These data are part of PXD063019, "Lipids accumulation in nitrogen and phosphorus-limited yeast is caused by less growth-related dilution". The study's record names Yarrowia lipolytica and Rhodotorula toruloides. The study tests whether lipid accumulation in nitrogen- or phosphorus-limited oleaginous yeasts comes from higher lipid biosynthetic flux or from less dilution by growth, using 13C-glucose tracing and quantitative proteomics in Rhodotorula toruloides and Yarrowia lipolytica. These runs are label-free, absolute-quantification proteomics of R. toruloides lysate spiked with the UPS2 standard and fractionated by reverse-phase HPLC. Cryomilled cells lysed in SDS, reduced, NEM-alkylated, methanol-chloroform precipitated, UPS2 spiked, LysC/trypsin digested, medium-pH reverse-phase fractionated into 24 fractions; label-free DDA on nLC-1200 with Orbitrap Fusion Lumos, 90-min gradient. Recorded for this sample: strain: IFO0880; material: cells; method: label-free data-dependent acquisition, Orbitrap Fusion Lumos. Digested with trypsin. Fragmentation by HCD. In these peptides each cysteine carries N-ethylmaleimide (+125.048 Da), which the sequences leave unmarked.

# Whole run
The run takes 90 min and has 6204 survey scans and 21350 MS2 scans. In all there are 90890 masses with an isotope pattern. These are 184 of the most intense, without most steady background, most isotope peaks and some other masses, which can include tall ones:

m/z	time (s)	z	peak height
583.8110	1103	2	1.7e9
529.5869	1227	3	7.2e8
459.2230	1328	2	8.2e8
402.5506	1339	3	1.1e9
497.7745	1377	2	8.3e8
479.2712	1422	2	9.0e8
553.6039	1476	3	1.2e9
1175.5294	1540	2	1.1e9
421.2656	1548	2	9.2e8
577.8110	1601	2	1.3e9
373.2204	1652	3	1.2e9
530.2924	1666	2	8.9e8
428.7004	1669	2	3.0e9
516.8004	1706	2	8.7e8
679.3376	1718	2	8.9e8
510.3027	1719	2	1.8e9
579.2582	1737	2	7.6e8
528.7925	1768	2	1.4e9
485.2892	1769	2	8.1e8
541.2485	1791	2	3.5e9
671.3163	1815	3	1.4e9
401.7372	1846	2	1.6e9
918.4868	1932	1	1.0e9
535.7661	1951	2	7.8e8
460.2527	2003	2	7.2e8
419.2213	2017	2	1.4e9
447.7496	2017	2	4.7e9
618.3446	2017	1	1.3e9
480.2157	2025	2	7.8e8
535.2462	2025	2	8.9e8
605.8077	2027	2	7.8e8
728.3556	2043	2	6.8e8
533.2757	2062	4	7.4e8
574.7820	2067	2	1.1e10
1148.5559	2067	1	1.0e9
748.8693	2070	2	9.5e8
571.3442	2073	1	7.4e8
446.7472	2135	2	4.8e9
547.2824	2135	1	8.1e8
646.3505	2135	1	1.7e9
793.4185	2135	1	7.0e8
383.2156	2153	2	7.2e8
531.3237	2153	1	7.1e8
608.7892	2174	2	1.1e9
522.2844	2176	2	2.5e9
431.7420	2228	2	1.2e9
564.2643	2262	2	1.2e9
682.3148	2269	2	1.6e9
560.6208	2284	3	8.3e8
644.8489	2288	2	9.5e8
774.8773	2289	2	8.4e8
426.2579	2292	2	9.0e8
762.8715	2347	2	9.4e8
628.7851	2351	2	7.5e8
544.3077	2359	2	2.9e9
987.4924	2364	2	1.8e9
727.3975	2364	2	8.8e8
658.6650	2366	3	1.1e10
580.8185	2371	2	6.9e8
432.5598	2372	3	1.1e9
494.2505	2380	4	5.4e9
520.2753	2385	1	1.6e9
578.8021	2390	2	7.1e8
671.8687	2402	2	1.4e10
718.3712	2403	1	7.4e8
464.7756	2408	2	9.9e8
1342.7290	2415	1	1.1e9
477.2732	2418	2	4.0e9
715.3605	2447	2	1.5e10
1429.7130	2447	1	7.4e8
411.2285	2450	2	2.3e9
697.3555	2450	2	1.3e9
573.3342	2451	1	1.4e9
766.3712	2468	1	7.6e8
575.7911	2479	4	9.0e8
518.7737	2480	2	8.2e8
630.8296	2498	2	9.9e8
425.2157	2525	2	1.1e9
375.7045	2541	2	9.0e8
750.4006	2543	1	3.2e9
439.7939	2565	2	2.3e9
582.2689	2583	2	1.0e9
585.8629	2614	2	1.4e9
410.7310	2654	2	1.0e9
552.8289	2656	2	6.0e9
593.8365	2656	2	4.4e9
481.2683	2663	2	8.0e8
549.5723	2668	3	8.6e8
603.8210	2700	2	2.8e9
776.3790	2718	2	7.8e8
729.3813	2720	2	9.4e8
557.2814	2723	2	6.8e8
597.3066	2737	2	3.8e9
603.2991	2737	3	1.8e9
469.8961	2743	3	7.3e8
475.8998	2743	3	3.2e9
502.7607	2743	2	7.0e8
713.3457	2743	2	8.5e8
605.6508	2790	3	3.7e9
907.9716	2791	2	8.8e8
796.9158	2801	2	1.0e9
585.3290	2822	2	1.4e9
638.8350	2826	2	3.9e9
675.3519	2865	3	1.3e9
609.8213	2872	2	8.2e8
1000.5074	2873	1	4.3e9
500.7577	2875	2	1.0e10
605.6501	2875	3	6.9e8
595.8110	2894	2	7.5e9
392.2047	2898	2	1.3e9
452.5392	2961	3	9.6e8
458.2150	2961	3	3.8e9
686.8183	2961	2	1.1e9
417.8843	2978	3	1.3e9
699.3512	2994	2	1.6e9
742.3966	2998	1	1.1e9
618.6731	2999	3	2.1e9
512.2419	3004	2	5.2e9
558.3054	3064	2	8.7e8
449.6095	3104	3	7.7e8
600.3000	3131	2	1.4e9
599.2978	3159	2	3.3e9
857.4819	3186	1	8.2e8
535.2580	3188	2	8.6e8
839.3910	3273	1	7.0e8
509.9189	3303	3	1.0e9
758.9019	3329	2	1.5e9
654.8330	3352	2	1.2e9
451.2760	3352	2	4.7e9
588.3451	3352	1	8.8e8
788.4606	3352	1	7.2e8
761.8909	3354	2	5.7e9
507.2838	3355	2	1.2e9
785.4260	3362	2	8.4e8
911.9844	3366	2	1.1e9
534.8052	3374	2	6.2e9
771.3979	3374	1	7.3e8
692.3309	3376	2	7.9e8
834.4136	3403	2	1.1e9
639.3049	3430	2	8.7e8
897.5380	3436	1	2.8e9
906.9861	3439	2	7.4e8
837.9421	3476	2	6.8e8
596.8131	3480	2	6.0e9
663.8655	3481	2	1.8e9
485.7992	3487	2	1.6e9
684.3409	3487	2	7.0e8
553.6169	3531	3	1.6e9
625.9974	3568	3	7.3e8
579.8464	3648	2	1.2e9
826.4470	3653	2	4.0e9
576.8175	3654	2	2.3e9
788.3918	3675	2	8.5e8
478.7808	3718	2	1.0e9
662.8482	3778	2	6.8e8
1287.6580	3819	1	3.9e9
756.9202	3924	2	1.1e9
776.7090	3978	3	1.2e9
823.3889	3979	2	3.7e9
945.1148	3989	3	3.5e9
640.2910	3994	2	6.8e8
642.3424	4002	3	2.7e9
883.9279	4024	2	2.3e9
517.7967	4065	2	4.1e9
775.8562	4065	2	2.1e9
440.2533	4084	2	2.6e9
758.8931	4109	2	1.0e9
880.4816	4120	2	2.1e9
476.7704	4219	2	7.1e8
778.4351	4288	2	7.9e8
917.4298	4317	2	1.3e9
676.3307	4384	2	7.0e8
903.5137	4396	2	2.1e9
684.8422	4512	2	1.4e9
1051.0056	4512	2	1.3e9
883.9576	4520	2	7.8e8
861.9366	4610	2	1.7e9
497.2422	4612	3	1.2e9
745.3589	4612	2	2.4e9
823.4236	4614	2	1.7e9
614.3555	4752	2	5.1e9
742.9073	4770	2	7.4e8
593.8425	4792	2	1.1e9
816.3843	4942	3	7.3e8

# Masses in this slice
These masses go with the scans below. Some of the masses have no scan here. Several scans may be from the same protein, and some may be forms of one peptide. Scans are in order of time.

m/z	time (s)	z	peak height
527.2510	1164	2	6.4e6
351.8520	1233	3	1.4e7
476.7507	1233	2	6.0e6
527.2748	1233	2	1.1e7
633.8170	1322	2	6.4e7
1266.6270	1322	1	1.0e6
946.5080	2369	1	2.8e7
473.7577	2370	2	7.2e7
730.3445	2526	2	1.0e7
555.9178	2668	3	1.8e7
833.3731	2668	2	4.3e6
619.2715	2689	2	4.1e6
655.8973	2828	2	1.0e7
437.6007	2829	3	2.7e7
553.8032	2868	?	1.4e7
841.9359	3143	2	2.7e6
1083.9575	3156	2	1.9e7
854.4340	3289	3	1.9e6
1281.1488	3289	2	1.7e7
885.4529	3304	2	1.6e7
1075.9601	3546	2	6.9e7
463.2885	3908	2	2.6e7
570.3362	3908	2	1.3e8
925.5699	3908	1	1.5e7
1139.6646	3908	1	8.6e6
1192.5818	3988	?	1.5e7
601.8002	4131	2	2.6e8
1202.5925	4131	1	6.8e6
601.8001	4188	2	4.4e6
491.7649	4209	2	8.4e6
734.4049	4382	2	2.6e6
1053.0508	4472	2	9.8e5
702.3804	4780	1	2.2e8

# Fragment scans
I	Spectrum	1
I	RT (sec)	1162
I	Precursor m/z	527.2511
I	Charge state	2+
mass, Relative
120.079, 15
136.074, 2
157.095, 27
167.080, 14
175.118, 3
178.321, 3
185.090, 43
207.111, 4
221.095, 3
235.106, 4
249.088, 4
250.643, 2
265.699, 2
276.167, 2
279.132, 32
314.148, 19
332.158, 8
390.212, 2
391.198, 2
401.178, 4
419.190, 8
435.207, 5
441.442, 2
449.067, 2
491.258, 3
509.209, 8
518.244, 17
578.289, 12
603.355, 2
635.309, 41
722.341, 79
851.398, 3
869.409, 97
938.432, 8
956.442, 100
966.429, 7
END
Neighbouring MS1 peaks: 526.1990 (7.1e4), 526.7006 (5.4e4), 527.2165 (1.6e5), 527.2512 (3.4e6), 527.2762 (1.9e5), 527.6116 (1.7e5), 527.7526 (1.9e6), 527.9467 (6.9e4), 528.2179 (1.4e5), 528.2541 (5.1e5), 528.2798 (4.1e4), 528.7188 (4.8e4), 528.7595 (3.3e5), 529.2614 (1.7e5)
Peak identities: 120.079 -> immonium F | 157.095 -> a2 | 167.080 -> b2-H2O | 175.118 -> y1 | 185.090 -> b2 | 207.111 -> int SF-CO | 235.106 -> int SF | 276.167 -> y2 | 314.148 -> b3-H2O | 332.158 -> b3 | 390.212 -> y3 | 391.198 -> a4 | 401.178 -> b4-H2O | 419.190 -> b4 | 435.207 -> y8++ | 491.258 -> y4 | 518.244 -> parent-H2O++ | 578.289 -> y5 | 635.309 -> y6 | 722.341 -> y7 | 851.398 -> y8-H2O | 869.409 -> y8 | 938.432 -> y9-H2O | 956.442 -> y9
Candidates, best first:
1) PSFSGSTNTR, probability 0.99

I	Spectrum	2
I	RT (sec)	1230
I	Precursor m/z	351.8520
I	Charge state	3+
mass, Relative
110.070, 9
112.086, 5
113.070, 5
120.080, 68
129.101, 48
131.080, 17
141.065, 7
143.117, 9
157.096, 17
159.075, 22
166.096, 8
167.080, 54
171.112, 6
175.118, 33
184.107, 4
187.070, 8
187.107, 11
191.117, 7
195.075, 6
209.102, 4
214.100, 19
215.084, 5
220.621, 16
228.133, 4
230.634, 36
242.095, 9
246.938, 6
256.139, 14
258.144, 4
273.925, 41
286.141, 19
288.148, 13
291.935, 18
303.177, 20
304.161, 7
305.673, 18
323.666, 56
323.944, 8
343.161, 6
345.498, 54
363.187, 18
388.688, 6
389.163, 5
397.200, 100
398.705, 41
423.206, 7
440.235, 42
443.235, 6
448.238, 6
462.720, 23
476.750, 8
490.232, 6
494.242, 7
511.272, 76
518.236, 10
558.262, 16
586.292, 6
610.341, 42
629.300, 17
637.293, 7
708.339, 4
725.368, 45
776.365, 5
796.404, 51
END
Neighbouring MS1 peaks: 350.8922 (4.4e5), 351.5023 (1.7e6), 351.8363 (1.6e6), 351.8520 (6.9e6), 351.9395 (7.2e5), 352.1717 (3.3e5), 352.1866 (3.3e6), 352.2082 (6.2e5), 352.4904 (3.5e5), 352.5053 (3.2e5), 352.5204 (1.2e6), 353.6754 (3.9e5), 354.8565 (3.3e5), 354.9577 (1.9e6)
Peak identities: 110.070 -> immonium H | 112.086 -> immonium R-NH3 | 131.080 -> a2 | 141.065 -> b2-H2O | 159.075 -> b2 | 175.118 -> y1 | 220.621 -> y3++ | 228.133 -> int GVA | 256.139 -> y4++ | 258.144 -> b3 | 286.141 -> int VAD | 303.177 -> y2 | 305.673 -> y5++ | 343.161 -> int GVAD | 363.187 -> y6++ | 398.705 -> y7++ | 423.206 -> y3-NH3 | 440.235 -> y3 | 448.238 -> y8++ | 476.750 -> y9++ | 494.242 -> y4-NH3 | 511.272 -> y4 | 610.341 -> y5 | 708.339 -> y6-NH3 | 725.368 -> y6 | 796.404 -> y7
Candidates, best first:
1) TGVADVAHQR, probability 0.99

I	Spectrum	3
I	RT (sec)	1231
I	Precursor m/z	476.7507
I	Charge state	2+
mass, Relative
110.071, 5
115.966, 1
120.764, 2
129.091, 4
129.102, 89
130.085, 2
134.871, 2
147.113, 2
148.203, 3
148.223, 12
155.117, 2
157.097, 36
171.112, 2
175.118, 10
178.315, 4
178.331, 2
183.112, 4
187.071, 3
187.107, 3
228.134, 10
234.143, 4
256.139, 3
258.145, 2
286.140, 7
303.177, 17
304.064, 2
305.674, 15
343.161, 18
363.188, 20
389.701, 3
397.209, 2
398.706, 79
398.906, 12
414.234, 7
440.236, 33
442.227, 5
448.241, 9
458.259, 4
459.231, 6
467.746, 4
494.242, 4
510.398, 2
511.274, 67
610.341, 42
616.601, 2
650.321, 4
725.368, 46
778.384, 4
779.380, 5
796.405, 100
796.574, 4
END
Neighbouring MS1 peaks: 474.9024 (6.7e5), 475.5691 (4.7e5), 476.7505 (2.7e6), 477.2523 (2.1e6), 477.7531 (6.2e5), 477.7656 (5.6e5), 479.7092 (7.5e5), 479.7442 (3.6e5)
Relative to scan 2, this peptide measures about 101.05 Da lighter. The two peak together, so the shorter may have broken off the longer in the ion source. The peaks in common include that scan's y4++, y5, y5++, y6, y6++, y7, y7++ and y8++. Moved by the same mass: scan 2's b3 to 157.097 (b2 here).
Peak identities: 110.071 -> immonium H | 129.102 -> a2 | 157.097 -> b2 | 171.112 -> int VA | 175.118 -> y1 | 187.071 -> int AD | 228.134 -> b3 | 256.139 -> y4++ | 286.140 -> int VAD | 303.177 -> y2 | 305.674 -> y5++ | 343.161 -> b4 | 363.188 -> y6++ | 398.706 -> y7++ | 414.234 -> a5 | 440.236 -> y3 | 442.227 -> b5 | 448.241 -> y8++ | 467.746 -> parent-H2O++ | 494.242 -> y4-NH3 | 511.274 -> y4 | 610.341 -> y5 | 650.321 -> b7 | 725.368 -> y6 | 778.384 -> b8 | 779.380 -> y7-NH3 | 796.405 -> y7
Candidates, best first:
1) GVADVAHQR, probability 0.99

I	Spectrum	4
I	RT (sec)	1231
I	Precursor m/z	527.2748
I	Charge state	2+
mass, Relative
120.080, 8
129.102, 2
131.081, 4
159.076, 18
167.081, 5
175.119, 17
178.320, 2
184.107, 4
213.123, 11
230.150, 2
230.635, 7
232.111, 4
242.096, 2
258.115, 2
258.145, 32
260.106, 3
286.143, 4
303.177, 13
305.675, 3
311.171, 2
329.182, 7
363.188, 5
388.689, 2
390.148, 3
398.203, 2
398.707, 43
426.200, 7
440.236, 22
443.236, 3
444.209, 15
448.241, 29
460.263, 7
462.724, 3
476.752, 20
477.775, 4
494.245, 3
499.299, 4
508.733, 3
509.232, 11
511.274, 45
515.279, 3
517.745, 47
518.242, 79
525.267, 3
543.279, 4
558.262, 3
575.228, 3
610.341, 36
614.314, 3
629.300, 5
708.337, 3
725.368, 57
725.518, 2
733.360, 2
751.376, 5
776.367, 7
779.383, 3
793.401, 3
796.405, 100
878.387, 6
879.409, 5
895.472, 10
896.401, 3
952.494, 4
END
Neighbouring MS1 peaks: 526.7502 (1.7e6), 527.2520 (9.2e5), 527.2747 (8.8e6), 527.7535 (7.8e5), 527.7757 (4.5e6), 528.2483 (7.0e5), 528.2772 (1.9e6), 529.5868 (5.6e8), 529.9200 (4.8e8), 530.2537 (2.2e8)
Same neutral mass as scan 2, at another charge and at about the same time. The peaks in common include scan 2's y5, y5++, y6, y6++, y7, y7++, y8++ and y9++.
Peak identities: 131.081 -> a2 | 159.076 -> b2 | 175.119 -> y1 | 230.150 -> a3 | 258.145 -> b3 | 303.177 -> y2 | 305.675 -> y5++ | 311.171 -> b4-H2O | 329.182 -> b4 | 363.188 -> y6++ | 398.707 -> y7++ | 426.200 -> b5-H2O | 440.236 -> y3 | 444.209 -> b5 | 448.241 -> y8++ | 476.752 -> y9++ | 494.245 -> y4-NH3 | 511.274 -> y4 | 515.279 -> a6 | 525.267 -> b6-H2O | 543.279 -> b6 | 610.341 -> y5 | 614.314 -> b7 | 708.337 -> y6-NH3 | 725.368 -> y6 | 733.360 -> b8-H2O | 751.376 -> b8 | 779.383 -> y7-NH3 | 796.405 -> y7 | 895.472 -> y8 | 952.494 -> y9
Candidates, best first:
1) TGVADVAHQR, probability 0.99

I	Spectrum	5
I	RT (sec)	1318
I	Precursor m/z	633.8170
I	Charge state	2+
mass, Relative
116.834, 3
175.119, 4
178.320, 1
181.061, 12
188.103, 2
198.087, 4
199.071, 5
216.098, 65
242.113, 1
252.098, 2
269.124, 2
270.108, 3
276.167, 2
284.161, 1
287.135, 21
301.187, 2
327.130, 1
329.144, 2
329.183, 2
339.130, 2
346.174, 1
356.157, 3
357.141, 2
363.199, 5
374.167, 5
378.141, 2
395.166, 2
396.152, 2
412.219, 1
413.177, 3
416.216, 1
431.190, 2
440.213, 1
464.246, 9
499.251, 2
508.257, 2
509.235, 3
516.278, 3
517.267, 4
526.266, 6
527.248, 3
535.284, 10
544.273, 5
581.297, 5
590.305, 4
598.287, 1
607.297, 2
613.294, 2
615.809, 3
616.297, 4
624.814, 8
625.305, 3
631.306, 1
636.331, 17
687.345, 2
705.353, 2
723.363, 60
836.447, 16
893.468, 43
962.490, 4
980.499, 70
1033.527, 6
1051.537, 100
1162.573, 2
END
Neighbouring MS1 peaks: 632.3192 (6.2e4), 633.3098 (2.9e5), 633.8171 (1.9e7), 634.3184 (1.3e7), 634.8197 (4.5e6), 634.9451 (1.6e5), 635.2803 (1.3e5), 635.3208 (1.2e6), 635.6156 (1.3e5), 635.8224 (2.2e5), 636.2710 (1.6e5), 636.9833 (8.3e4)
Peak identities: 175.119 -> y1 | 188.103 -> a2 | 198.087 -> b2-H2O | 199.071 -> b2-NH3 | 216.098 -> b2 | 269.124 -> b3-H2O | 270.108 -> b3-NH3 | 276.167 -> y2 | 287.135 -> b3 | 329.183 -> int ASGL | 346.174 -> y3-NH3 | 356.157 -> b4-H2O | 357.141 -> b4-NH3 | 363.199 -> y3 | 374.167 -> b4 | 413.177 -> b5-H2O | 431.190 -> b5 | 464.246 -> y4 | 516.278 -> a6 | 517.267 -> y5-H2O | 527.248 -> b6-NH3 | 535.284 -> y5 | 544.273 -> b6 | 581.297 -> y12-H2O++ | 590.305 -> y12++ | 613.294 -> b7-H2O | 624.814 -> parent-H2O++ | 625.305 -> parent-NH3++ | 631.306 -> b7 | 636.331 -> y6 | 705.353 -> y7-H2O | 723.363 -> y7 | 836.447 -> y8 | 893.468 -> y9 | 962.490 -> y10-H2O | 980.499 -> y10 | 1033.527 -> y11-H2O | 1051.537 -> y11 | 1162.573 -> y12-NH3
Candidates, best first:
1) SQASGLSTATSTR, probability 0.99

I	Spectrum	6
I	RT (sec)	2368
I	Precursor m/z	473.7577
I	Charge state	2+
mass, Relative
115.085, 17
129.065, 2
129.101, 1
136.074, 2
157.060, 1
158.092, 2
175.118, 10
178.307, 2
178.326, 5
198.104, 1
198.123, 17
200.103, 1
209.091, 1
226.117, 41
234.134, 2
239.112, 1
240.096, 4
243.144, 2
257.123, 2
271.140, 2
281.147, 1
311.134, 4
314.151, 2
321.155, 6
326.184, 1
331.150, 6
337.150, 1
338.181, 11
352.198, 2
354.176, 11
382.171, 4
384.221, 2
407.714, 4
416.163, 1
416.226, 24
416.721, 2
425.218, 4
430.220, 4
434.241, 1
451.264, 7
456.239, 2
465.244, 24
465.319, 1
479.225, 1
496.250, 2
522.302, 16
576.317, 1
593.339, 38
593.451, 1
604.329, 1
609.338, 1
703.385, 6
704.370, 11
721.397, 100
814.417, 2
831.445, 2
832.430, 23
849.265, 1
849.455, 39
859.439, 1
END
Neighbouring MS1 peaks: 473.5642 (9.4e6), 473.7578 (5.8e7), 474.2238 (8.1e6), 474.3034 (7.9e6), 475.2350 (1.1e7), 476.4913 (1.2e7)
Peak identities: 136.074 -> immonium Y | 158.092 -> y1-NH3 | 175.118 -> y1 | 198.123 -> a2 | 200.103 -> int QA | 209.091 -> b2-NH3 | 226.117 -> b2 | 257.123 -> int QQ | 271.140 -> int QAA | 321.155 -> y2-NH3 | 326.184 -> a3 | 337.150 -> b3-NH3 | 338.181 -> y2 | 354.176 -> b3 | 384.221 -> int QAAI | 416.721 -> y7-NH3++ | 425.218 -> b4 | 434.241 -> y3-NH3 | 451.264 -> y3 | 465.244 -> parent-NH3++ | 479.225 -> b5-NH3 | 496.250 -> b5 | 522.302 -> y4 | 576.317 -> y5-NH3 | 593.339 -> y5 | 609.338 -> b6 | 704.370 -> y6-NH3 | 721.397 -> y6 | 832.430 -> y7-NH3 | 849.455 -> y7
Candidates, best first:
1) PQQAAIYR, probability 0.99

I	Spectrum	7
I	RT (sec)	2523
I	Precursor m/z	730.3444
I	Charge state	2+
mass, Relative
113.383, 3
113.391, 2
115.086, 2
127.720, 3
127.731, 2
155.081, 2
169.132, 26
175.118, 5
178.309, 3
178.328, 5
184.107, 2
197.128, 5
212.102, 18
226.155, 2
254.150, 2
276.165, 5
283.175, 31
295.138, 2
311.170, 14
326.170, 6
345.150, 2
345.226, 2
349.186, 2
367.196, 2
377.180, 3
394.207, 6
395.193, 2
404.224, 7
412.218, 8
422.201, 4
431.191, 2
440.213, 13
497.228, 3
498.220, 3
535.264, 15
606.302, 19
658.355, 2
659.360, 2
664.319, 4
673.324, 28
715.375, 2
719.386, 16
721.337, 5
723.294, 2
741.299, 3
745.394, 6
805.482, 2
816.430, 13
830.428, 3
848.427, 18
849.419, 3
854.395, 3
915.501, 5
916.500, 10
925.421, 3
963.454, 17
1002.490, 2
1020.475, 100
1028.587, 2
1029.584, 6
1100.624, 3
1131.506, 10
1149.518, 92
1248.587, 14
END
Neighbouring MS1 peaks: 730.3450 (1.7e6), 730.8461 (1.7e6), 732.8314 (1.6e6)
Peak identities: 155.081 -> int GP | 169.132 -> int PV-CO | 175.118 -> y1 | 184.107 -> a3 | 197.128 -> int PV | 212.102 -> b3 | 254.150 -> int GPV | 276.165 -> y2 | 283.175 -> a4 | 311.170 -> b4 | 326.170 -> int PVE | 404.224 -> y3 | 412.218 -> a5 | 422.201 -> b5-H2O | 440.213 -> b5 | 498.220 -> int PVEGD | 535.264 -> y4 | 606.302 -> y5 | 664.319 -> y12-H2O++ | 673.324 -> y12++ | 719.386 -> y6 | 721.337 -> parent-H2O++ | 723.294 -> b8-H2O | 741.299 -> b8 | 848.427 -> y7 | 854.395 -> b9 | 925.421 -> b10 | 963.454 -> y8 | 1020.475 -> y9 | 1131.506 -> y10-H2O | 1149.518 -> y10 | 1248.587 -> y11
Candidates, best first:
1) GGPVEGDELAMQTR, probability 0.99
Likely also present: GASGSALVASGNAAIGR [z=2] - 345.226 -> y3 | 745.394 -> y8 | 816.430 -> y9 | 915.501 -> y10 | 1028.587 -> y11

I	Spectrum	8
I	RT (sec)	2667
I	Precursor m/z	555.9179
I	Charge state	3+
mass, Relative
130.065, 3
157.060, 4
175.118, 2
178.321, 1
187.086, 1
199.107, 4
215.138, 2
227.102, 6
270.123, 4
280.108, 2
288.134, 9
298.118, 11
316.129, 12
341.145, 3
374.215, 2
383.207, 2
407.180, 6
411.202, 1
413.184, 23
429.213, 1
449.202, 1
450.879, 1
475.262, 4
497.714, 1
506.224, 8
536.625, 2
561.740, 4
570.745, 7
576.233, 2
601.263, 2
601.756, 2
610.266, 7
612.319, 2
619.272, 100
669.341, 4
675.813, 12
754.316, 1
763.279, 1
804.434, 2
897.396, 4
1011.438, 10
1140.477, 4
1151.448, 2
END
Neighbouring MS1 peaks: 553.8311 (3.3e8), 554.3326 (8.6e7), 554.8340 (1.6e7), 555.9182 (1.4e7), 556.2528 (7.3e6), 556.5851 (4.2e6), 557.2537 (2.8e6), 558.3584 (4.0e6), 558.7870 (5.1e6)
Peak identities: 175.118 -> y1 | 199.107 -> int PE-CO | 227.102 -> int PE | 288.134 -> a2 | 298.118 -> b2-H2O | 316.129 -> b2 | 341.145 -> int PEN | 374.215 -> y3 | 411.202 -> b3-H2O | 413.184 -> y10+++ | 429.213 -> b3 | 449.202 -> y7++ | 450.879 -> y11+++ | 475.262 -> y4 | 497.714 -> y8-NH3++ | 506.224 -> y8++ | 561.740 -> y9-H2O++ | 570.745 -> y9++ | 610.266 -> y10-H2O++ | 612.319 -> y5 | 619.272 -> y10++ | 669.341 -> y6 | 675.813 -> y11++ | 763.279 -> int PENCGH | 897.396 -> y7 | 1011.438 -> y8 | 1140.477 -> y9
Candidates, best first:
1) EWIPENCGHTQAR, probability 0.99

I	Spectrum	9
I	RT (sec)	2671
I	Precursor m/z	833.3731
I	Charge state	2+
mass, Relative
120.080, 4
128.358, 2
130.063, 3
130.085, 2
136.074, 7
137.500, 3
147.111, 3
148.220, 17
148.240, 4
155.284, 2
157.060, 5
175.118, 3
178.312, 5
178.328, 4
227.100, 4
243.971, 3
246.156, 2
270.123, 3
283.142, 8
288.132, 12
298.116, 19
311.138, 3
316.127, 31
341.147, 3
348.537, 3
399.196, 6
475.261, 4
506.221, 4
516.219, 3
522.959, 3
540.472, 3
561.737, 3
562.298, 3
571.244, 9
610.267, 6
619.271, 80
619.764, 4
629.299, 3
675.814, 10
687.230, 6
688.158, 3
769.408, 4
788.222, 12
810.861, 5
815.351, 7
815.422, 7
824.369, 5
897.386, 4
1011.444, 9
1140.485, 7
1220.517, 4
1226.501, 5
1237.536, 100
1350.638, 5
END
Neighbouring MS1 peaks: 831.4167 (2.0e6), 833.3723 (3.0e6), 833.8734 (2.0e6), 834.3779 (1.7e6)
The same neutral mass as scan 8, in a different charge state and at about the same time. Recurring here: scan 8's y1, y4, y7, y8, y8++, y9, y10++ and y11++.
Peak identities: 175.118 -> y1 | 227.100 -> int PE | 246.156 -> y2 | 288.132 -> a2 | 298.116 -> b2-H2O | 316.127 -> b2 | 341.147 -> int PEN | 475.261 -> y4 | 506.221 -> y8++ | 561.737 -> y9-H2O++ | 610.267 -> y10-H2O++ | 619.271 -> y10++ | 675.814 -> y11++ | 824.369 -> parent-H2O++ | 897.386 -> y7 | 1011.444 -> y8 | 1140.485 -> y9 | 1220.517 -> y10-NH3 | 1237.536 -> y10 | 1350.638 -> y11
Candidates, best first:
1) EWIPENCGHTQAR, probability 0.99

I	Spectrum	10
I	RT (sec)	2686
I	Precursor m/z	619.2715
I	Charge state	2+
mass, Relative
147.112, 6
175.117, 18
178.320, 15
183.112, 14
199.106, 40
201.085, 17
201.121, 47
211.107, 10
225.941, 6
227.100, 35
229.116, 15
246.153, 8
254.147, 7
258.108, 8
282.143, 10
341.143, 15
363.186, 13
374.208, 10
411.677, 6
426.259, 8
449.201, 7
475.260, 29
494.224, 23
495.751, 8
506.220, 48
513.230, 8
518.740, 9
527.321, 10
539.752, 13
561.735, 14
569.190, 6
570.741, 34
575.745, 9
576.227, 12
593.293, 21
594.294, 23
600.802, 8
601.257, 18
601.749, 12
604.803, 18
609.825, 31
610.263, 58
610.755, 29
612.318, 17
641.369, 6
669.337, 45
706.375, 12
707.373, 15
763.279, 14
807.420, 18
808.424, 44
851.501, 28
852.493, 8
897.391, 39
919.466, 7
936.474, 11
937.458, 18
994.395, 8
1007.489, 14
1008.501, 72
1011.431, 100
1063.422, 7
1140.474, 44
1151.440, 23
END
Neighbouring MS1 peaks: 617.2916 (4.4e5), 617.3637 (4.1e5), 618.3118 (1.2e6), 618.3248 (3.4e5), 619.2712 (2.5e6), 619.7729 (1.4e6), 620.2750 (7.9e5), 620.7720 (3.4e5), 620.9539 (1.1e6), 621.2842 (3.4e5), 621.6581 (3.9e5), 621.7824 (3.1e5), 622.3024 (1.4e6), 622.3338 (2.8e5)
Against scan 9, this peptide measures about 428.20 Da lighter. Shared peaks include scan 9's y1, y2, y4, y7, y8, y8++ and y9.
Peak identities: 175.117 -> y1 | 199.106 -> a2 | 227.100 -> b2 | 246.153 -> y2 | 341.143 -> b3 | 374.208 -> y3 | 449.201 -> y7++ | 475.260 -> y4 | 506.220 -> y8++ | 561.735 -> y9-H2O++ | 569.190 -> b4 | 570.741 -> y9++ | 610.263 -> parent-H2O++ | 610.755 -> parent-NH3++ | 612.318 -> y5 | 669.337 -> y6 | 763.279 -> b6 | 897.391 -> y7 | 994.395 -> y8-NH3 | 1011.431 -> y8 | 1063.422 -> b9 | 1140.474 -> y9
Candidates, best first:
1) PENCGHTQAR, probability 0.99

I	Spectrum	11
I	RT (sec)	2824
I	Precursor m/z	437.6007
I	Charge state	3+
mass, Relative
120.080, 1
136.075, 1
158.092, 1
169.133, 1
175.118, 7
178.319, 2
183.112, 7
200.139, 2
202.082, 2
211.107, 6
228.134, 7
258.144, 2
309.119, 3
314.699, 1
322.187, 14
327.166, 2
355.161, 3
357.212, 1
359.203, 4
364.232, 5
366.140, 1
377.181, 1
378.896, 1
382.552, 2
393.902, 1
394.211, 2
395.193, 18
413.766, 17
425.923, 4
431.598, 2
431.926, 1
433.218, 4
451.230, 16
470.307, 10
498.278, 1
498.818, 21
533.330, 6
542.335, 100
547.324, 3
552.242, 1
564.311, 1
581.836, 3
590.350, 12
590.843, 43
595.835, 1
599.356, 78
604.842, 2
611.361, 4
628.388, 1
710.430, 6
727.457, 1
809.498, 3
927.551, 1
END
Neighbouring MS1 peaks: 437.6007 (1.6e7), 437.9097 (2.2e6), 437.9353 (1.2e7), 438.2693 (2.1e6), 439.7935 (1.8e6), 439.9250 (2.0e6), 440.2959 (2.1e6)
Peak identities: 158.092 -> y1-NH3 | 175.118 -> y1 | 200.139 -> a2 | 202.082 -> int NS | 211.107 -> b2-NH3 | 228.134 -> b2 | 258.144 -> int SGL | 314.699 -> y5++ | 355.161 -> b4-NH3 | 357.212 -> int SGLV | 359.203 -> y3 | 364.232 -> y6++ | 413.766 -> y7++ | 431.598 -> parent-H2O+++ | 431.926 -> parent-NH3+++ | 470.307 -> y8++ | 498.278 -> y4-NH3 | 498.818 -> y9++ | 533.330 -> y10-H2O++ | 542.335 -> y10++ | 590.350 -> y11-H2O++ | 590.843 -> y11-NH3++ | 599.356 -> y11++ | 611.361 -> y5-NH3 | 628.388 -> y5 | 710.430 -> y6-NH3 | 727.457 -> y6 | 809.498 -> y7-NH3
Candidates, best first:
1) LNSGLVVLRPSR, probability 0.99

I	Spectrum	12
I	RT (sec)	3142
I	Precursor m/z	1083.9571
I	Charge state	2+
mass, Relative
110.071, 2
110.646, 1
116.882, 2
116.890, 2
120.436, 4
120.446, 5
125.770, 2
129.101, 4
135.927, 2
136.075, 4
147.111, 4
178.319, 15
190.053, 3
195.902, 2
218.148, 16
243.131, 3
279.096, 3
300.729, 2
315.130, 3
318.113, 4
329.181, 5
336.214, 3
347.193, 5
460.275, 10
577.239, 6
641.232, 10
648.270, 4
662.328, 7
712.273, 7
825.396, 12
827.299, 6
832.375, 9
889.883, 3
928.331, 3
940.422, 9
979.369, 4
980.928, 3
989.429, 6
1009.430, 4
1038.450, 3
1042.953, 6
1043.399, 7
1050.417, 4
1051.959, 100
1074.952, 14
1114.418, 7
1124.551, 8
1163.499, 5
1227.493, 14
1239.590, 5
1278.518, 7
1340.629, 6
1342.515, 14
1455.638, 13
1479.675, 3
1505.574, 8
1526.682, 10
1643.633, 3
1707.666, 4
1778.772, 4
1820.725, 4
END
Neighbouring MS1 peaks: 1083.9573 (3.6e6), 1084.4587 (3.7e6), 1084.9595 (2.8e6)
Peak identities: 110.071 -> immonium H | 129.101 -> y1-H2O | 136.075 -> immonium Y | 147.111 -> y1 | 190.053 -> b1 | 218.148 -> y2 | 243.131 -> int LE | 279.096 -> int DY | 315.130 -> int QAD | 318.113 -> b2 | 329.181 -> y3-H2O | 347.193 -> y3 | 460.275 -> y4 | 577.239 -> b5-CH4SO | 641.232 -> b5 | 648.270 -> b6-CH4SO | 662.328 -> y6 | 712.273 -> b6 | 825.396 -> y7 | 827.299 -> b7 | 832.375 -> y15++ | 889.883 -> y16++ | 928.331 -> b8 | 940.422 -> y8 | 979.369 -> b9-CH4SO | 980.928 -> y18-NH3++ | 989.429 -> y18++ | 1051.959 -> parent-CH4SO++ | 1074.952 -> parent-H2O++ | 1114.418 -> b10 | 1124.551 -> y10 | 1163.499 -> b11-CH4SO | 1227.493 -> b11 | 1239.590 -> y11 | 1278.518 -> b12-CH4SO | 1340.629 -> y12 | 1342.515 -> b12 | 1455.638 -> y13 | 1505.574 -> b13 | 1526.682 -> y14 | 1643.633 -> b15-CH4SO | 1707.666 -> b15 | 1778.772 -> y16 | 1820.725 -> b16
Candidates, best first:
1) [+42.0106]-M[+15.9949]QADHADTDAIDYSDLEAK, probability 0.99

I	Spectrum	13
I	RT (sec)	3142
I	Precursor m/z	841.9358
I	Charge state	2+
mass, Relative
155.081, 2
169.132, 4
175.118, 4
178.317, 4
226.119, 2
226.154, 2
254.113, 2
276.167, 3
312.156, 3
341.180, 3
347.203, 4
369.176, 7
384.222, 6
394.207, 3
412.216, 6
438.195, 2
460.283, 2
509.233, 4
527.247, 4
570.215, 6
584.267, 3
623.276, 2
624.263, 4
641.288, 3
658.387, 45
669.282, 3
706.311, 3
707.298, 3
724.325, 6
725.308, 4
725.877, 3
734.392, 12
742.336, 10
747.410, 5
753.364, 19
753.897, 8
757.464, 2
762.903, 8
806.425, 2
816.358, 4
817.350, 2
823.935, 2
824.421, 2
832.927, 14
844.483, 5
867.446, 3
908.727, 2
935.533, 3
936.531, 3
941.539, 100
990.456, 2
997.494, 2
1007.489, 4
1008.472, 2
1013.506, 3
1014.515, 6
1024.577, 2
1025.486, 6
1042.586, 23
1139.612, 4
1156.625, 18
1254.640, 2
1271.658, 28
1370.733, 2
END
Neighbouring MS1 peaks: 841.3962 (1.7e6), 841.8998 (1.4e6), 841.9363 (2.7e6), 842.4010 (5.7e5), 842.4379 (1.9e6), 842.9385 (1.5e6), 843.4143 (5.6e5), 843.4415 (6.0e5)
Peak identities: 155.081 -> int GP | 175.118 -> y1 | 276.167 -> y2 | 312.156 -> int PVD | 341.180 -> int SGPV | 347.203 -> y3 | 369.176 -> int GPVD | 384.222 -> a5 | 394.207 -> b5-H2O | 412.216 -> b5 | 460.283 -> y4 | 509.233 -> b6-H2O | 527.247 -> b6 | 623.276 -> b7-H2O | 624.263 -> b7-NH3 | 641.288 -> b7 | 658.387 -> y6 | 724.325 -> b8-H2O | 725.308 -> b8-NH3 | 725.877 -> y14-NH3++ | 734.392 -> y14++ | 742.336 -> b8 | 753.897 -> y15-H2O++ | 757.464 -> y7 | 762.903 -> y15++ | 806.425 -> y16++ | 832.927 -> parent-H2O++ | 844.483 -> y8 | 941.539 -> y9 | 997.494 -> a11 | 1007.489 -> b11-H2O | 1008.472 -> b11-NH3 | 1024.577 -> y10-H2O | 1025.486 -> b11 | 1042.586 -> y10 | 1139.612 -> y11-NH3 | 1156.625 -> y11 | 1254.640 -> y12-NH3 | 1271.658 -> y12 | 1370.733 -> y13
Candidates, best first:
1) ASGPVDNTPSVPTLATR, probability 0.99

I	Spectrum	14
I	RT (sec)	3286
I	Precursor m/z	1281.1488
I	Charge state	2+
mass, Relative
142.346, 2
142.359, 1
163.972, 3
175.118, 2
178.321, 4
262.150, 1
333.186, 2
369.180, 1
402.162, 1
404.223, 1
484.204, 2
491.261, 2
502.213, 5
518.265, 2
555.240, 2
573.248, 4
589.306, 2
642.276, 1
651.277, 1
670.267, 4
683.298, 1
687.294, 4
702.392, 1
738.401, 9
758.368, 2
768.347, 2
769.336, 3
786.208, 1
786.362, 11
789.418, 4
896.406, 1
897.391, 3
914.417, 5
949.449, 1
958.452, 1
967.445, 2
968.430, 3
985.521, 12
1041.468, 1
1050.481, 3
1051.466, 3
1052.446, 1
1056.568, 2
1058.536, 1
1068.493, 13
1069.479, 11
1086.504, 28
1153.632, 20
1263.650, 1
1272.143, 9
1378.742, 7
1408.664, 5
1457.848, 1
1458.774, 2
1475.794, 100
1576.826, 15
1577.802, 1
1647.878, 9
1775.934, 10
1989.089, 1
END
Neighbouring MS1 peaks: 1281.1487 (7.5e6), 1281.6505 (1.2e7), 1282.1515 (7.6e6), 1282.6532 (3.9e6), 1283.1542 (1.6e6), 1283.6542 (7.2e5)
Peak identities: 175.118 -> y1 | 262.150 -> y2 | 333.186 -> y3 | 369.180 -> b4-H2O | 402.162 -> int TDAN | 404.223 -> y4 | 484.204 -> b5-H2O | 491.261 -> int PPQPA | 502.213 -> b5 | 518.265 -> y5 | 555.240 -> b6-H2O | 573.248 -> b6 | 589.306 -> y6 | 670.267 -> b7-NH3 | 687.294 -> b7 | 702.392 -> y7 | 738.401 -> y15++ | 758.368 -> a8 | 768.347 -> b8-H2O | 769.336 -> b8-NH3 | 786.362 -> b8 | 789.418 -> y8 | 896.406 -> b9-H2O | 897.391 -> b9-NH3 | 914.417 -> b9 | 967.445 -> b10-H2O | 968.430 -> b10-NH3 | 1056.568 -> y11 | 1068.493 -> b11-H2O | 1069.479 -> b11-NH3 | 1086.504 -> b11 | 1153.632 -> y12 | 1272.143 -> parent-H2O++ | 1378.742 -> y14 | 1408.664 -> b14 | 1458.774 -> y15-NH3 | 1475.794 -> y15 | 1576.826 -> y16 | 1647.878 -> y17 | 1775.934 -> y18
Candidates, best first:
1) PSTTDANVQATPPQPAPVSLANAASR, probability 0.99

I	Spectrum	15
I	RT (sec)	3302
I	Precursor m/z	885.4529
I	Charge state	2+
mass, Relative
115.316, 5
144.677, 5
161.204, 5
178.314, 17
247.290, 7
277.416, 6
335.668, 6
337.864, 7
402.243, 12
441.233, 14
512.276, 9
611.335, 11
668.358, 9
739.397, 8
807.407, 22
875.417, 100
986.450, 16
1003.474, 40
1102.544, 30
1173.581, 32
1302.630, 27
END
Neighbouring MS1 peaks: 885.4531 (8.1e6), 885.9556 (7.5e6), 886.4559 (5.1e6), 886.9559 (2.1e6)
Peak identities: 402.243 -> y4 | 441.233 -> int PTLE | 611.335 -> int PTLEAV | 668.358 -> b7 | 807.407 -> y16++ | 875.417 -> y9 | 986.450 -> y10-NH3 | 1003.474 -> y10 | 1102.544 -> y11 | 1173.581 -> y12 | 1302.630 -> y13
Candidates, best first:
1) GVPTLEAVQPSSSDGGIR, probability 0.90

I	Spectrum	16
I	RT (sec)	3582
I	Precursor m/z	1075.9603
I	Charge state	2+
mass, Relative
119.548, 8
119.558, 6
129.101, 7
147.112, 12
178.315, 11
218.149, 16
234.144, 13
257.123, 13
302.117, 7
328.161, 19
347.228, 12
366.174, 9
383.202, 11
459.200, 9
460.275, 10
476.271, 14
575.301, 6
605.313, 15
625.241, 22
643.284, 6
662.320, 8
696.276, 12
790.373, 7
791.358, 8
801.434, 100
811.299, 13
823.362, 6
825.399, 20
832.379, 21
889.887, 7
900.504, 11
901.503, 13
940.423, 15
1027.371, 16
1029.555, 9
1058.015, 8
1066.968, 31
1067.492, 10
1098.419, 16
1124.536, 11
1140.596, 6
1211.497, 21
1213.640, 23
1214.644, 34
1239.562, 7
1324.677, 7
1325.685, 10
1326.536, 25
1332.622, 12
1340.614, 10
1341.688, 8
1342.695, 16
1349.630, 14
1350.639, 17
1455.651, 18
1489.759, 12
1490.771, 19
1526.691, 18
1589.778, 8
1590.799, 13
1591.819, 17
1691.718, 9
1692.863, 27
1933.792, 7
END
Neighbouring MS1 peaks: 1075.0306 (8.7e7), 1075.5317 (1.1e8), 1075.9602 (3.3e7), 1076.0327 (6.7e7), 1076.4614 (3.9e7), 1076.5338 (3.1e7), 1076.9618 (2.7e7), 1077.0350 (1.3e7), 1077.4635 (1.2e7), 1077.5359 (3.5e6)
Compared with scan 12, the neutral mass is about 15.99 Da lighter. Recurring here: that scan's y7, y8, y10, y12, y13, y14, y15++ and y16++. Shifted by that mass: that scan's b2 to 302.117, b5 to 625.241, b6 to 696.276, b7 to 811.299, b10 to 1098.419.
Peak identities: 129.101 -> y1-H2O | 147.112 -> y1 | 218.149 -> y2 | 302.117 -> b2 | 460.275 -> y4 | 575.301 -> y5 | 625.241 -> b5 | 696.276 -> b6 | 811.299 -> b7 | 823.362 -> y15-H2O++ | 825.399 -> y7 | 832.379 -> y15++ | 889.887 -> y16++ | 940.423 -> y8 | 1027.371 -> b9 | 1066.968 -> parent-H2O++ | 1098.419 -> b10 | 1124.536 -> y10 | 1211.497 -> b11 | 1239.562 -> y11 | 1326.536 -> b12 | 1340.614 -> y12 | 1455.651 -> y13 | 1526.691 -> y14 | 1933.792 -> b17
Candidates, best first:
1) [+42.0106]-MQADHADTDAIDYSDLEAK, probability 0.99
Likely also present: AGQAMTTFQGQQVPVEELSK [z=2] - 234.144 -> y2 | 257.123 -> b3 | 328.161 -> b4 | 347.228 -> y3 | 459.200 -> b5 | 476.271 -> y4 | 605.313 -> y5 | 801.434 -> y7 | 900.504 -> y8 | 1213.640 -> y11

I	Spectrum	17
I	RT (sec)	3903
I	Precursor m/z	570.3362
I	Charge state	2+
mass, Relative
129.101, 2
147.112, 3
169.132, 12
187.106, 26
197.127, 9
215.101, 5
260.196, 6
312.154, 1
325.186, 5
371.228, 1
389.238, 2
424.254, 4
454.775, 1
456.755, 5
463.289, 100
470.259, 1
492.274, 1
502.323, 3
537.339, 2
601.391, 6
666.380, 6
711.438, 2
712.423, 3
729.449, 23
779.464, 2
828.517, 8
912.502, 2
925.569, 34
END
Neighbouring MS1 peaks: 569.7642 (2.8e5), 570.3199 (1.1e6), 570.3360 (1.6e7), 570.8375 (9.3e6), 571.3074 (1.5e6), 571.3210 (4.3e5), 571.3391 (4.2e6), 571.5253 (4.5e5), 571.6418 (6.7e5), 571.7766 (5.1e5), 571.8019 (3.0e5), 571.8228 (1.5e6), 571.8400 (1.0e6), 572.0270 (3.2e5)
Peak identities: 129.101 -> y1-H2O | 147.112 -> y1 | 169.132 -> int VP-CO | 187.106 -> a2 | 197.127 -> int VP | 215.101 -> b2 | 260.196 -> y2 | 312.154 -> b3 | 325.186 -> int PVQ | 371.228 -> y3-H2O | 389.238 -> y3 | 424.254 -> int VPVQ | 454.775 -> y8-NH3++ | 463.289 -> y8++ | 470.259 -> int QVIE | 502.323 -> y4 | 537.339 -> int PVQVI | 601.391 -> y5 | 666.380 -> int PVQVIE | 711.438 -> y6-H2O | 712.423 -> y6-NH3 | 729.449 -> y6 | 828.517 -> y7 | 925.569 -> y8
Candidates, best first:
1) DVPVQVIEIK, probability 0.99

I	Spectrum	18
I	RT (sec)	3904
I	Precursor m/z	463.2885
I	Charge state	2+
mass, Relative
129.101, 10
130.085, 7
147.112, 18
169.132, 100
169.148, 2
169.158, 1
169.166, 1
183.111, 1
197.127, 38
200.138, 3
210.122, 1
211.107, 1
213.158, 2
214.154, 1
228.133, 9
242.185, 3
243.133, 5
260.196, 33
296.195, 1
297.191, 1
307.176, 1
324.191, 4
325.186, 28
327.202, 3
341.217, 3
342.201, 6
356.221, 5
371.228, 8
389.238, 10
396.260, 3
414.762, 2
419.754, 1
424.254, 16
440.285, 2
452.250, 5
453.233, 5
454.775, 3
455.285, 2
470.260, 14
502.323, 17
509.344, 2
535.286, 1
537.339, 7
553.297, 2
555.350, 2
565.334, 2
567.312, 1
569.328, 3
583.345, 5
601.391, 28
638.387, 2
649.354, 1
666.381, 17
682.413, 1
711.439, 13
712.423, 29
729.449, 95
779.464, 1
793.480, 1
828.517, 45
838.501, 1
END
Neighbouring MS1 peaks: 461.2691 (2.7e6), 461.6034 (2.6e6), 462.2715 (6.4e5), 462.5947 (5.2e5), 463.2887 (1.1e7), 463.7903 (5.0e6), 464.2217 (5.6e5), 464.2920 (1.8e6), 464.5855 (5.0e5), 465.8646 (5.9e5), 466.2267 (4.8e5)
Compared with scan 17, this peptide measures about 214.10 Da lighter. The two peak together, so the shorter may have broken off the longer in the ion source. Shared peaks include scan 17's y1, y2, y3, y4, y5, y6 and y7.
Peak identities: 129.101 -> y1-H2O | 130.085 -> y1-NH3 | 147.112 -> y1 | 169.132 -> a2 | 197.127 -> b2 | 200.138 -> int VQ-CO | 213.158 -> int VI | 228.133 -> int VQ | 242.185 -> y2-H2O | 243.133 -> int IE | 260.196 -> y2 | 297.191 -> a3 | 307.176 -> b3-H2O | 324.191 -> int VIE-H2O | 325.186 -> b3 | 327.202 -> int VQV | 341.217 -> int QVI | 342.201 -> int VIE | 356.221 -> y6-H2O++ | 371.228 -> y3-H2O | 389.238 -> y3 | 396.260 -> a4 | 414.762 -> y7++ | 424.254 -> b4 | 440.285 -> int VQVI | 454.775 -> parent-NH3++ | 455.285 -> int VIEI | 470.260 -> int QVIE | 502.323 -> y4 | 509.344 -> a5 | 537.339 -> b5 | 601.391 -> y5 | 638.387 -> a6 | 649.354 -> b6-NH3 | 666.381 -> b6 | 711.439 -> y6-H2O | 712.423 -> y6-NH3 | 729.449 -> y6 | 779.464 -> b7 | 828.517 -> y7
Candidates, best first:
1) PVQVIEIK, probability 0.99

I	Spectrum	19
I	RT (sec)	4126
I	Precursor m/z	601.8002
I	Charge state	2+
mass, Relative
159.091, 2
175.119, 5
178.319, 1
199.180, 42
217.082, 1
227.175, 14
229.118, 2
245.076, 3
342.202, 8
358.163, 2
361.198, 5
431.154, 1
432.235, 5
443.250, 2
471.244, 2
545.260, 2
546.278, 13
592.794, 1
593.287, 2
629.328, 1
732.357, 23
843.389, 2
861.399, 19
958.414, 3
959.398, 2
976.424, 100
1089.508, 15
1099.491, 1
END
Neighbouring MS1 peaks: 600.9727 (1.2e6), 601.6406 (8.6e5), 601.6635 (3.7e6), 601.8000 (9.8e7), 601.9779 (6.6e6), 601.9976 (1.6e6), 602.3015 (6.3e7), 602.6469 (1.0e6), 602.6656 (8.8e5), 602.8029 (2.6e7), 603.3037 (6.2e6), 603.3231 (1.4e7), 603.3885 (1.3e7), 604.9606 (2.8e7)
Peak identities: 159.091 -> immonium W | 175.119 -> y1 | 199.180 -> a2 | 217.082 -> int DE-CO | 227.175 -> b2 | 229.118 -> int LD | 245.076 -> int DE | 342.202 -> b3 | 358.163 -> int LDE | 361.198 -> y2 | 431.154 -> int DEW | 432.235 -> y3 | 443.250 -> a4 | 471.244 -> b4 | 545.260 -> y8++ | 546.278 -> y4 | 592.794 -> parent-H2O++ | 593.287 -> parent-NH3++ | 732.357 -> y5 | 843.389 -> y6-H2O | 861.399 -> y6 | 958.414 -> y7-H2O | 959.398 -> y7-NH3 | 976.424 -> y7 | 1089.508 -> y8
Candidates, best first:
1) LLDEWNAWR, probability 0.99

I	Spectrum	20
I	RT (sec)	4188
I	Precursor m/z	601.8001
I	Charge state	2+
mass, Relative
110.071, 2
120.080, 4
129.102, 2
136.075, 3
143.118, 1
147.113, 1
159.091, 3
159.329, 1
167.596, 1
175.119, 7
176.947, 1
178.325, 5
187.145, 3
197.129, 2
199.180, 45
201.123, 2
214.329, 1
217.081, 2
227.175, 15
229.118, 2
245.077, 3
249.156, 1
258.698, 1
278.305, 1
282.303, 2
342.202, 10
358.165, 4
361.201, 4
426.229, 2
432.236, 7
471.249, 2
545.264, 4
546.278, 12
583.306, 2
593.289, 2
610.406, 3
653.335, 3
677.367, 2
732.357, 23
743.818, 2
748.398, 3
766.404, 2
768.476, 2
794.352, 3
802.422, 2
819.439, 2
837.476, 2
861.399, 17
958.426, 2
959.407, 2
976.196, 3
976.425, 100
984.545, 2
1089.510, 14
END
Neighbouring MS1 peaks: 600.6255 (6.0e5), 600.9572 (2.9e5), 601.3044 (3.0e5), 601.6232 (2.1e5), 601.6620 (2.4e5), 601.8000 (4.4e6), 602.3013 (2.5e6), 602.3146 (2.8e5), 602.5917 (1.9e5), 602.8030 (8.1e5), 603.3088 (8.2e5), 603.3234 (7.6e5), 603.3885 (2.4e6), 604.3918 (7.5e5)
Same precursor as scan 19. Shared peaks include that scan's y2, y3, y4, y5, y6, y7, y8 and y8++.
Peak identities: 159.091 -> immonium W | 175.119 -> y1 | 199.180 -> a2 | 201.123 -> int LD-CO | 217.081 -> int DE-CO | 227.175 -> b2 | 229.118 -> int LD | 245.077 -> int DE | 342.202 -> b3 | 361.201 -> y2 | 432.236 -> y3 | 471.249 -> b4 | 545.264 -> y8++ | 546.278 -> y4 | 593.289 -> parent-NH3++ | 732.357 -> y5 | 861.399 -> y6 | 959.407 -> y7-NH3 | 976.425 -> y7 | 1089.510 -> y8
Candidates, best first:
1) LLDEWNAWR, probability 0.99

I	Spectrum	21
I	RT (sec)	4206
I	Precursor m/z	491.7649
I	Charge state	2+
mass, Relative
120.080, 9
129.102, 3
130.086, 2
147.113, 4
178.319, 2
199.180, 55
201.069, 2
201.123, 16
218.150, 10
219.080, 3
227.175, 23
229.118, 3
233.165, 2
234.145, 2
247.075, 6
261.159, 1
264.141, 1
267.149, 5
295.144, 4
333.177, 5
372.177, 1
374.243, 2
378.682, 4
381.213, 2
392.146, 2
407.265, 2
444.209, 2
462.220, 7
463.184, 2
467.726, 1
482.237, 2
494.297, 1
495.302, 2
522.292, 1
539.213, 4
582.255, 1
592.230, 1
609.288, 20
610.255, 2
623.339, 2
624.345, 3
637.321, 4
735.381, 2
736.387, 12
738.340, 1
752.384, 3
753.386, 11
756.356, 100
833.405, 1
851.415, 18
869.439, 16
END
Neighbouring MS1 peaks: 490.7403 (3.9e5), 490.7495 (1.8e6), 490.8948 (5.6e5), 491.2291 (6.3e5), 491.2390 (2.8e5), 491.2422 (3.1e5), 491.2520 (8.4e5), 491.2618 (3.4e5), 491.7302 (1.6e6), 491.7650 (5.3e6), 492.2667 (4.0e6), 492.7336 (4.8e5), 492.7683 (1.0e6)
Peak identities: 120.080 -> immonium F | 129.102 -> y1-H2O | 130.086 -> y1-NH3 | 147.113 -> y1 | 199.180 -> a2 | 201.123 -> y2-NH3 | 218.150 -> y2 | 227.175 -> b2 | 233.165 -> int LF-CO | 261.159 -> int LF | 267.149 -> int FF-CO | 295.144 -> int FF | 333.177 -> y3 | 374.243 -> b3 | 378.682 -> y6++ | 392.146 -> int FED | 444.209 -> y4-H2O | 462.220 -> y4 | 463.184 -> int FEDA | 539.213 -> int FFED | 609.288 -> y5 | 738.340 -> y6-H2O | 756.356 -> y6 | 869.439 -> y7
Candidates, best first:
1) LLFFEDAK, probability 0.99

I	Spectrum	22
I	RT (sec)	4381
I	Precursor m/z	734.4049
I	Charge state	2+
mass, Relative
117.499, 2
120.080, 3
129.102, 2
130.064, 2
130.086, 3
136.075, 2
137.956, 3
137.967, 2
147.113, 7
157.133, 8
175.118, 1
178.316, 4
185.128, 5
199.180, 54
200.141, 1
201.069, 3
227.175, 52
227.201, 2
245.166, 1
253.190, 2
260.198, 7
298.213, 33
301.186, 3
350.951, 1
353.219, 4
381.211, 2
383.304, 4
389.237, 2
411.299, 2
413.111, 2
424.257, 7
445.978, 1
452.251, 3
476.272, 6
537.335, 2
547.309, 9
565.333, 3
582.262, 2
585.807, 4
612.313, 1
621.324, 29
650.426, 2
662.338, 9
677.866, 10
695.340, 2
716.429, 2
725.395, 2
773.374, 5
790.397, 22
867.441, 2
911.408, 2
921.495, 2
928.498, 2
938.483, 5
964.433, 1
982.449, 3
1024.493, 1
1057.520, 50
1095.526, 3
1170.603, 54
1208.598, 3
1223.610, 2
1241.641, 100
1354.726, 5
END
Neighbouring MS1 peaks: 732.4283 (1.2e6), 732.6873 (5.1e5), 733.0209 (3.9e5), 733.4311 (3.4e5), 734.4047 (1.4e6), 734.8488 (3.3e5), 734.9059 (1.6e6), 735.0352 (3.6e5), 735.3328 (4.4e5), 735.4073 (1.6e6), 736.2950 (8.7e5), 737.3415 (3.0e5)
Peak identities: 129.102 -> y1-H2O | 130.086 -> y1-NH3 | 147.113 -> y1 | 157.133 -> int LA-CO | 185.128 -> int LA | 199.180 -> a2 | 227.175 -> b2 | 260.198 -> y2 | 298.213 -> b3 | 383.304 -> a4 | 389.237 -> y3 | 411.299 -> b4 | 476.272 -> y4 | 547.309 -> y5 | 565.333 -> b6 | 585.807 -> y11++ | 612.313 -> y12-H2O++ | 621.324 -> y12++ | 662.338 -> y6 | 677.866 -> y13++ | 773.374 -> y7-NH3 | 790.397 -> y7 | 1057.520 -> y10 | 1170.603 -> y11 | 1241.641 -> y12 | 1354.726 -> y13
Candidates, best first:
1) LLALN[-17.0265]GIQDASEIK, probability 0.70
2) something else, probability 0.30

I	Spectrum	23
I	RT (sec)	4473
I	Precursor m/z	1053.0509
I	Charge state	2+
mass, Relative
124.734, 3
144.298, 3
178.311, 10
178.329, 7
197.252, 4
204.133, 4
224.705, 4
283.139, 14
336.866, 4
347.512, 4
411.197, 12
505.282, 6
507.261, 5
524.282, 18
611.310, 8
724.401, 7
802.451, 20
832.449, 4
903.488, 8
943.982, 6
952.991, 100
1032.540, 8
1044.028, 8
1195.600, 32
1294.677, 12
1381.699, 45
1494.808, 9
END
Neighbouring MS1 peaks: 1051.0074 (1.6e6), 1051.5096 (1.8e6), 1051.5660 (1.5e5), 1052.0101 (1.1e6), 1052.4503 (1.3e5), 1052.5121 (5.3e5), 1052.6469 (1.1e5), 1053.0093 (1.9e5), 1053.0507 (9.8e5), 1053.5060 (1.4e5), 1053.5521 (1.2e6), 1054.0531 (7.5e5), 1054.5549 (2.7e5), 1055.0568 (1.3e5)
Peak identities: 204.133 -> y2 | 283.139 -> int PGQ | 411.197 -> int PGQQ | 505.282 -> y5 | 524.282 -> int PGQQI | 611.310 -> b6 | 724.401 -> b7 | 802.451 -> y8 | 903.488 -> y9 | 943.982 -> y18-H2O++ | 952.991 -> y18++ | 1032.540 -> y10 | 1044.028 -> parent-H2O++ | 1195.600 -> y11 | 1294.677 -> y12 | 1381.699 -> y13 | 1494.808 -> y14
Candidates, best first:
1) VTPGQQISVYETPSLGMLGK, probability 0.99

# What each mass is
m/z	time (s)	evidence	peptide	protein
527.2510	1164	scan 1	PSFSGSTNTR	BY PROTMAP: gi|342320351|gb|EGU12292.1| putative Tubulin binding protein [Rhodotorula glutinis ATCC 204091] (A0A0K3CRB4)
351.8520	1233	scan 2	TGVADVAHQR	PRT1
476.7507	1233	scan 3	GVADVAHQR	PRT1
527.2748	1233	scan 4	TGVADVAHQR	PRT1
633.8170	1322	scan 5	SQASGLSTATSTR	BY PROTMAP: gi|342320351|gb|EGU12292.1| putative Tubulin binding protein [Rhodotorula glutinis ATCC 204091] (A0A0K3CRB4)
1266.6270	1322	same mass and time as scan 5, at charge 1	SQASGLSTATSTR	BY PROTMAP: gi|342320351|gb|EGU12292.1| putative Tubulin binding protein [Rhodotorula glutinis ATCC 204091] (A0A0K3CRB4)
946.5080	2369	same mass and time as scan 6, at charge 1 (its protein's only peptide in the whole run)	PQQAAIYR	RHTO0S32e00518g1_1 (A0A061BIF9) (rests on one peptide)
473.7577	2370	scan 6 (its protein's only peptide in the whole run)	PQQAAIYR	RHTO0S32e00518g1_1 (A0A061BIF9) (rests on one peptide)
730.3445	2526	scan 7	GGPVEGDELAMQTR	CPSF A subunit region-domain containing protein (A0A0K3CBU2)
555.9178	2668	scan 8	EWIPENCGHTQAR	PRT1
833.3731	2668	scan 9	EWIPENCGHTQAR	PRT1
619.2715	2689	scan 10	PENCGHTQAR	PRT1
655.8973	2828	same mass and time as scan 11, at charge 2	LNSGLVVLRPSR	PRT1
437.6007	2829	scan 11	LNSGLVVLRPSR	PRT1
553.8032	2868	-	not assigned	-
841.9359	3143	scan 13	ASGPVDNTPSVPTLATR	BY PROTMAP: gi|342320351|gb|EGU12292.1| putative Tubulin binding protein [Rhodotorula glutinis ATCC 204091] (A0A0K3CRB4)
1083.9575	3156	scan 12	[+42.0106]-M[+15.9949]QADHADTDAIDYSDLEAK	PRT1
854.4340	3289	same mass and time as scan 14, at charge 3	PSTTDANVQATPPQPAPVSLANAASR	BY PROTMAP: gi|342320351|gb|EGU12292.1| putative Tubulin binding protein [Rhodotorula glutinis ATCC 204091] (A0A0K3CRB4)
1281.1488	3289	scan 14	PSTTDANVQATPPQPAPVSLANAASR	BY PROTMAP: gi|342320351|gb|EGU12292.1| putative Tubulin binding protein [Rhodotorula glutinis ATCC 204091] (A0A0K3CRB4)
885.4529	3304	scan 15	GVPTLEAVQPSSSDGGIR	BY PROTMAP: gi|342320351|gb|EGU12292.1| putative Tubulin binding protein [Rhodotorula glutinis ATCC 204091] (A0A0K3CRB4)
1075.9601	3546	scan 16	[+42.0106]-MQADHADTDAIDYSDLEAK	PRT1
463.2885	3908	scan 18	PVQVIEIK	PRT1
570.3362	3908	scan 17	DVPVQVIEIK	PRT1
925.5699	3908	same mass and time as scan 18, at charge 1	PVQVIEIK	PRT1
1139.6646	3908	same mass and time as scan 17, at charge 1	DVPVQVIEIK	PRT1
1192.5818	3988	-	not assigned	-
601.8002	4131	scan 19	LLDEWNAWR	PRT1
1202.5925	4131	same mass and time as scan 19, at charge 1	LLDEWNAWR	PRT1
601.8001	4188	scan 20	LLDEWNAWR	PRT1
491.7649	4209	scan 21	LLFFEDAK	CPSF A subunit region-domain containing protein (A0A0K3CBU2)
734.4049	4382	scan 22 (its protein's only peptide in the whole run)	LLALN[-17.0265]GIQDASEIK (uncertain)	Pyruvate dehydrogenase X component (A0A511KQN4), if the peptide is right (rests on one peptide)
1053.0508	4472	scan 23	VTPGQQISVYETPSLGMLGK	PRT1
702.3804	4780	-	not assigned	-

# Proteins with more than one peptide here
- Scans 1, 5, 13, 14 and 15: 5 peptides of BY PROTMAP: gi|342320351|gb|EGU12292.1| putative Tubulin binding protein [Rhodotorula glutinis ATCC 204091] (FGENESH: predicted gene_18.55, A0A0K3CRB4). These scans cover residues 288-305, 1255-1280, 1382-1391, 1640-1652 and 2381-2397 of its 2701 residues.
- Scans 2, 3, 4, 8, 9, 10, 11, 12, 16, 17, 18, 19, 20 and 23: 10 peptides of Eukaryotic translation initiation factor 3 subunit B (PRT1, A0A0K3CEB3). These scans cover residues 1-19, 172-181, 312-331, 448-457, 683-691, 869-881 and 899-910 of its 1033 residues.
- Scans 7 and 21: 2 peptides of CPSF A subunit region-domain containing protein (FGENESH: predicted gene_6.2, A0A0K3CBU2). These scans cover residues 1141-1154 and 1317-1324 of its 1587 residues.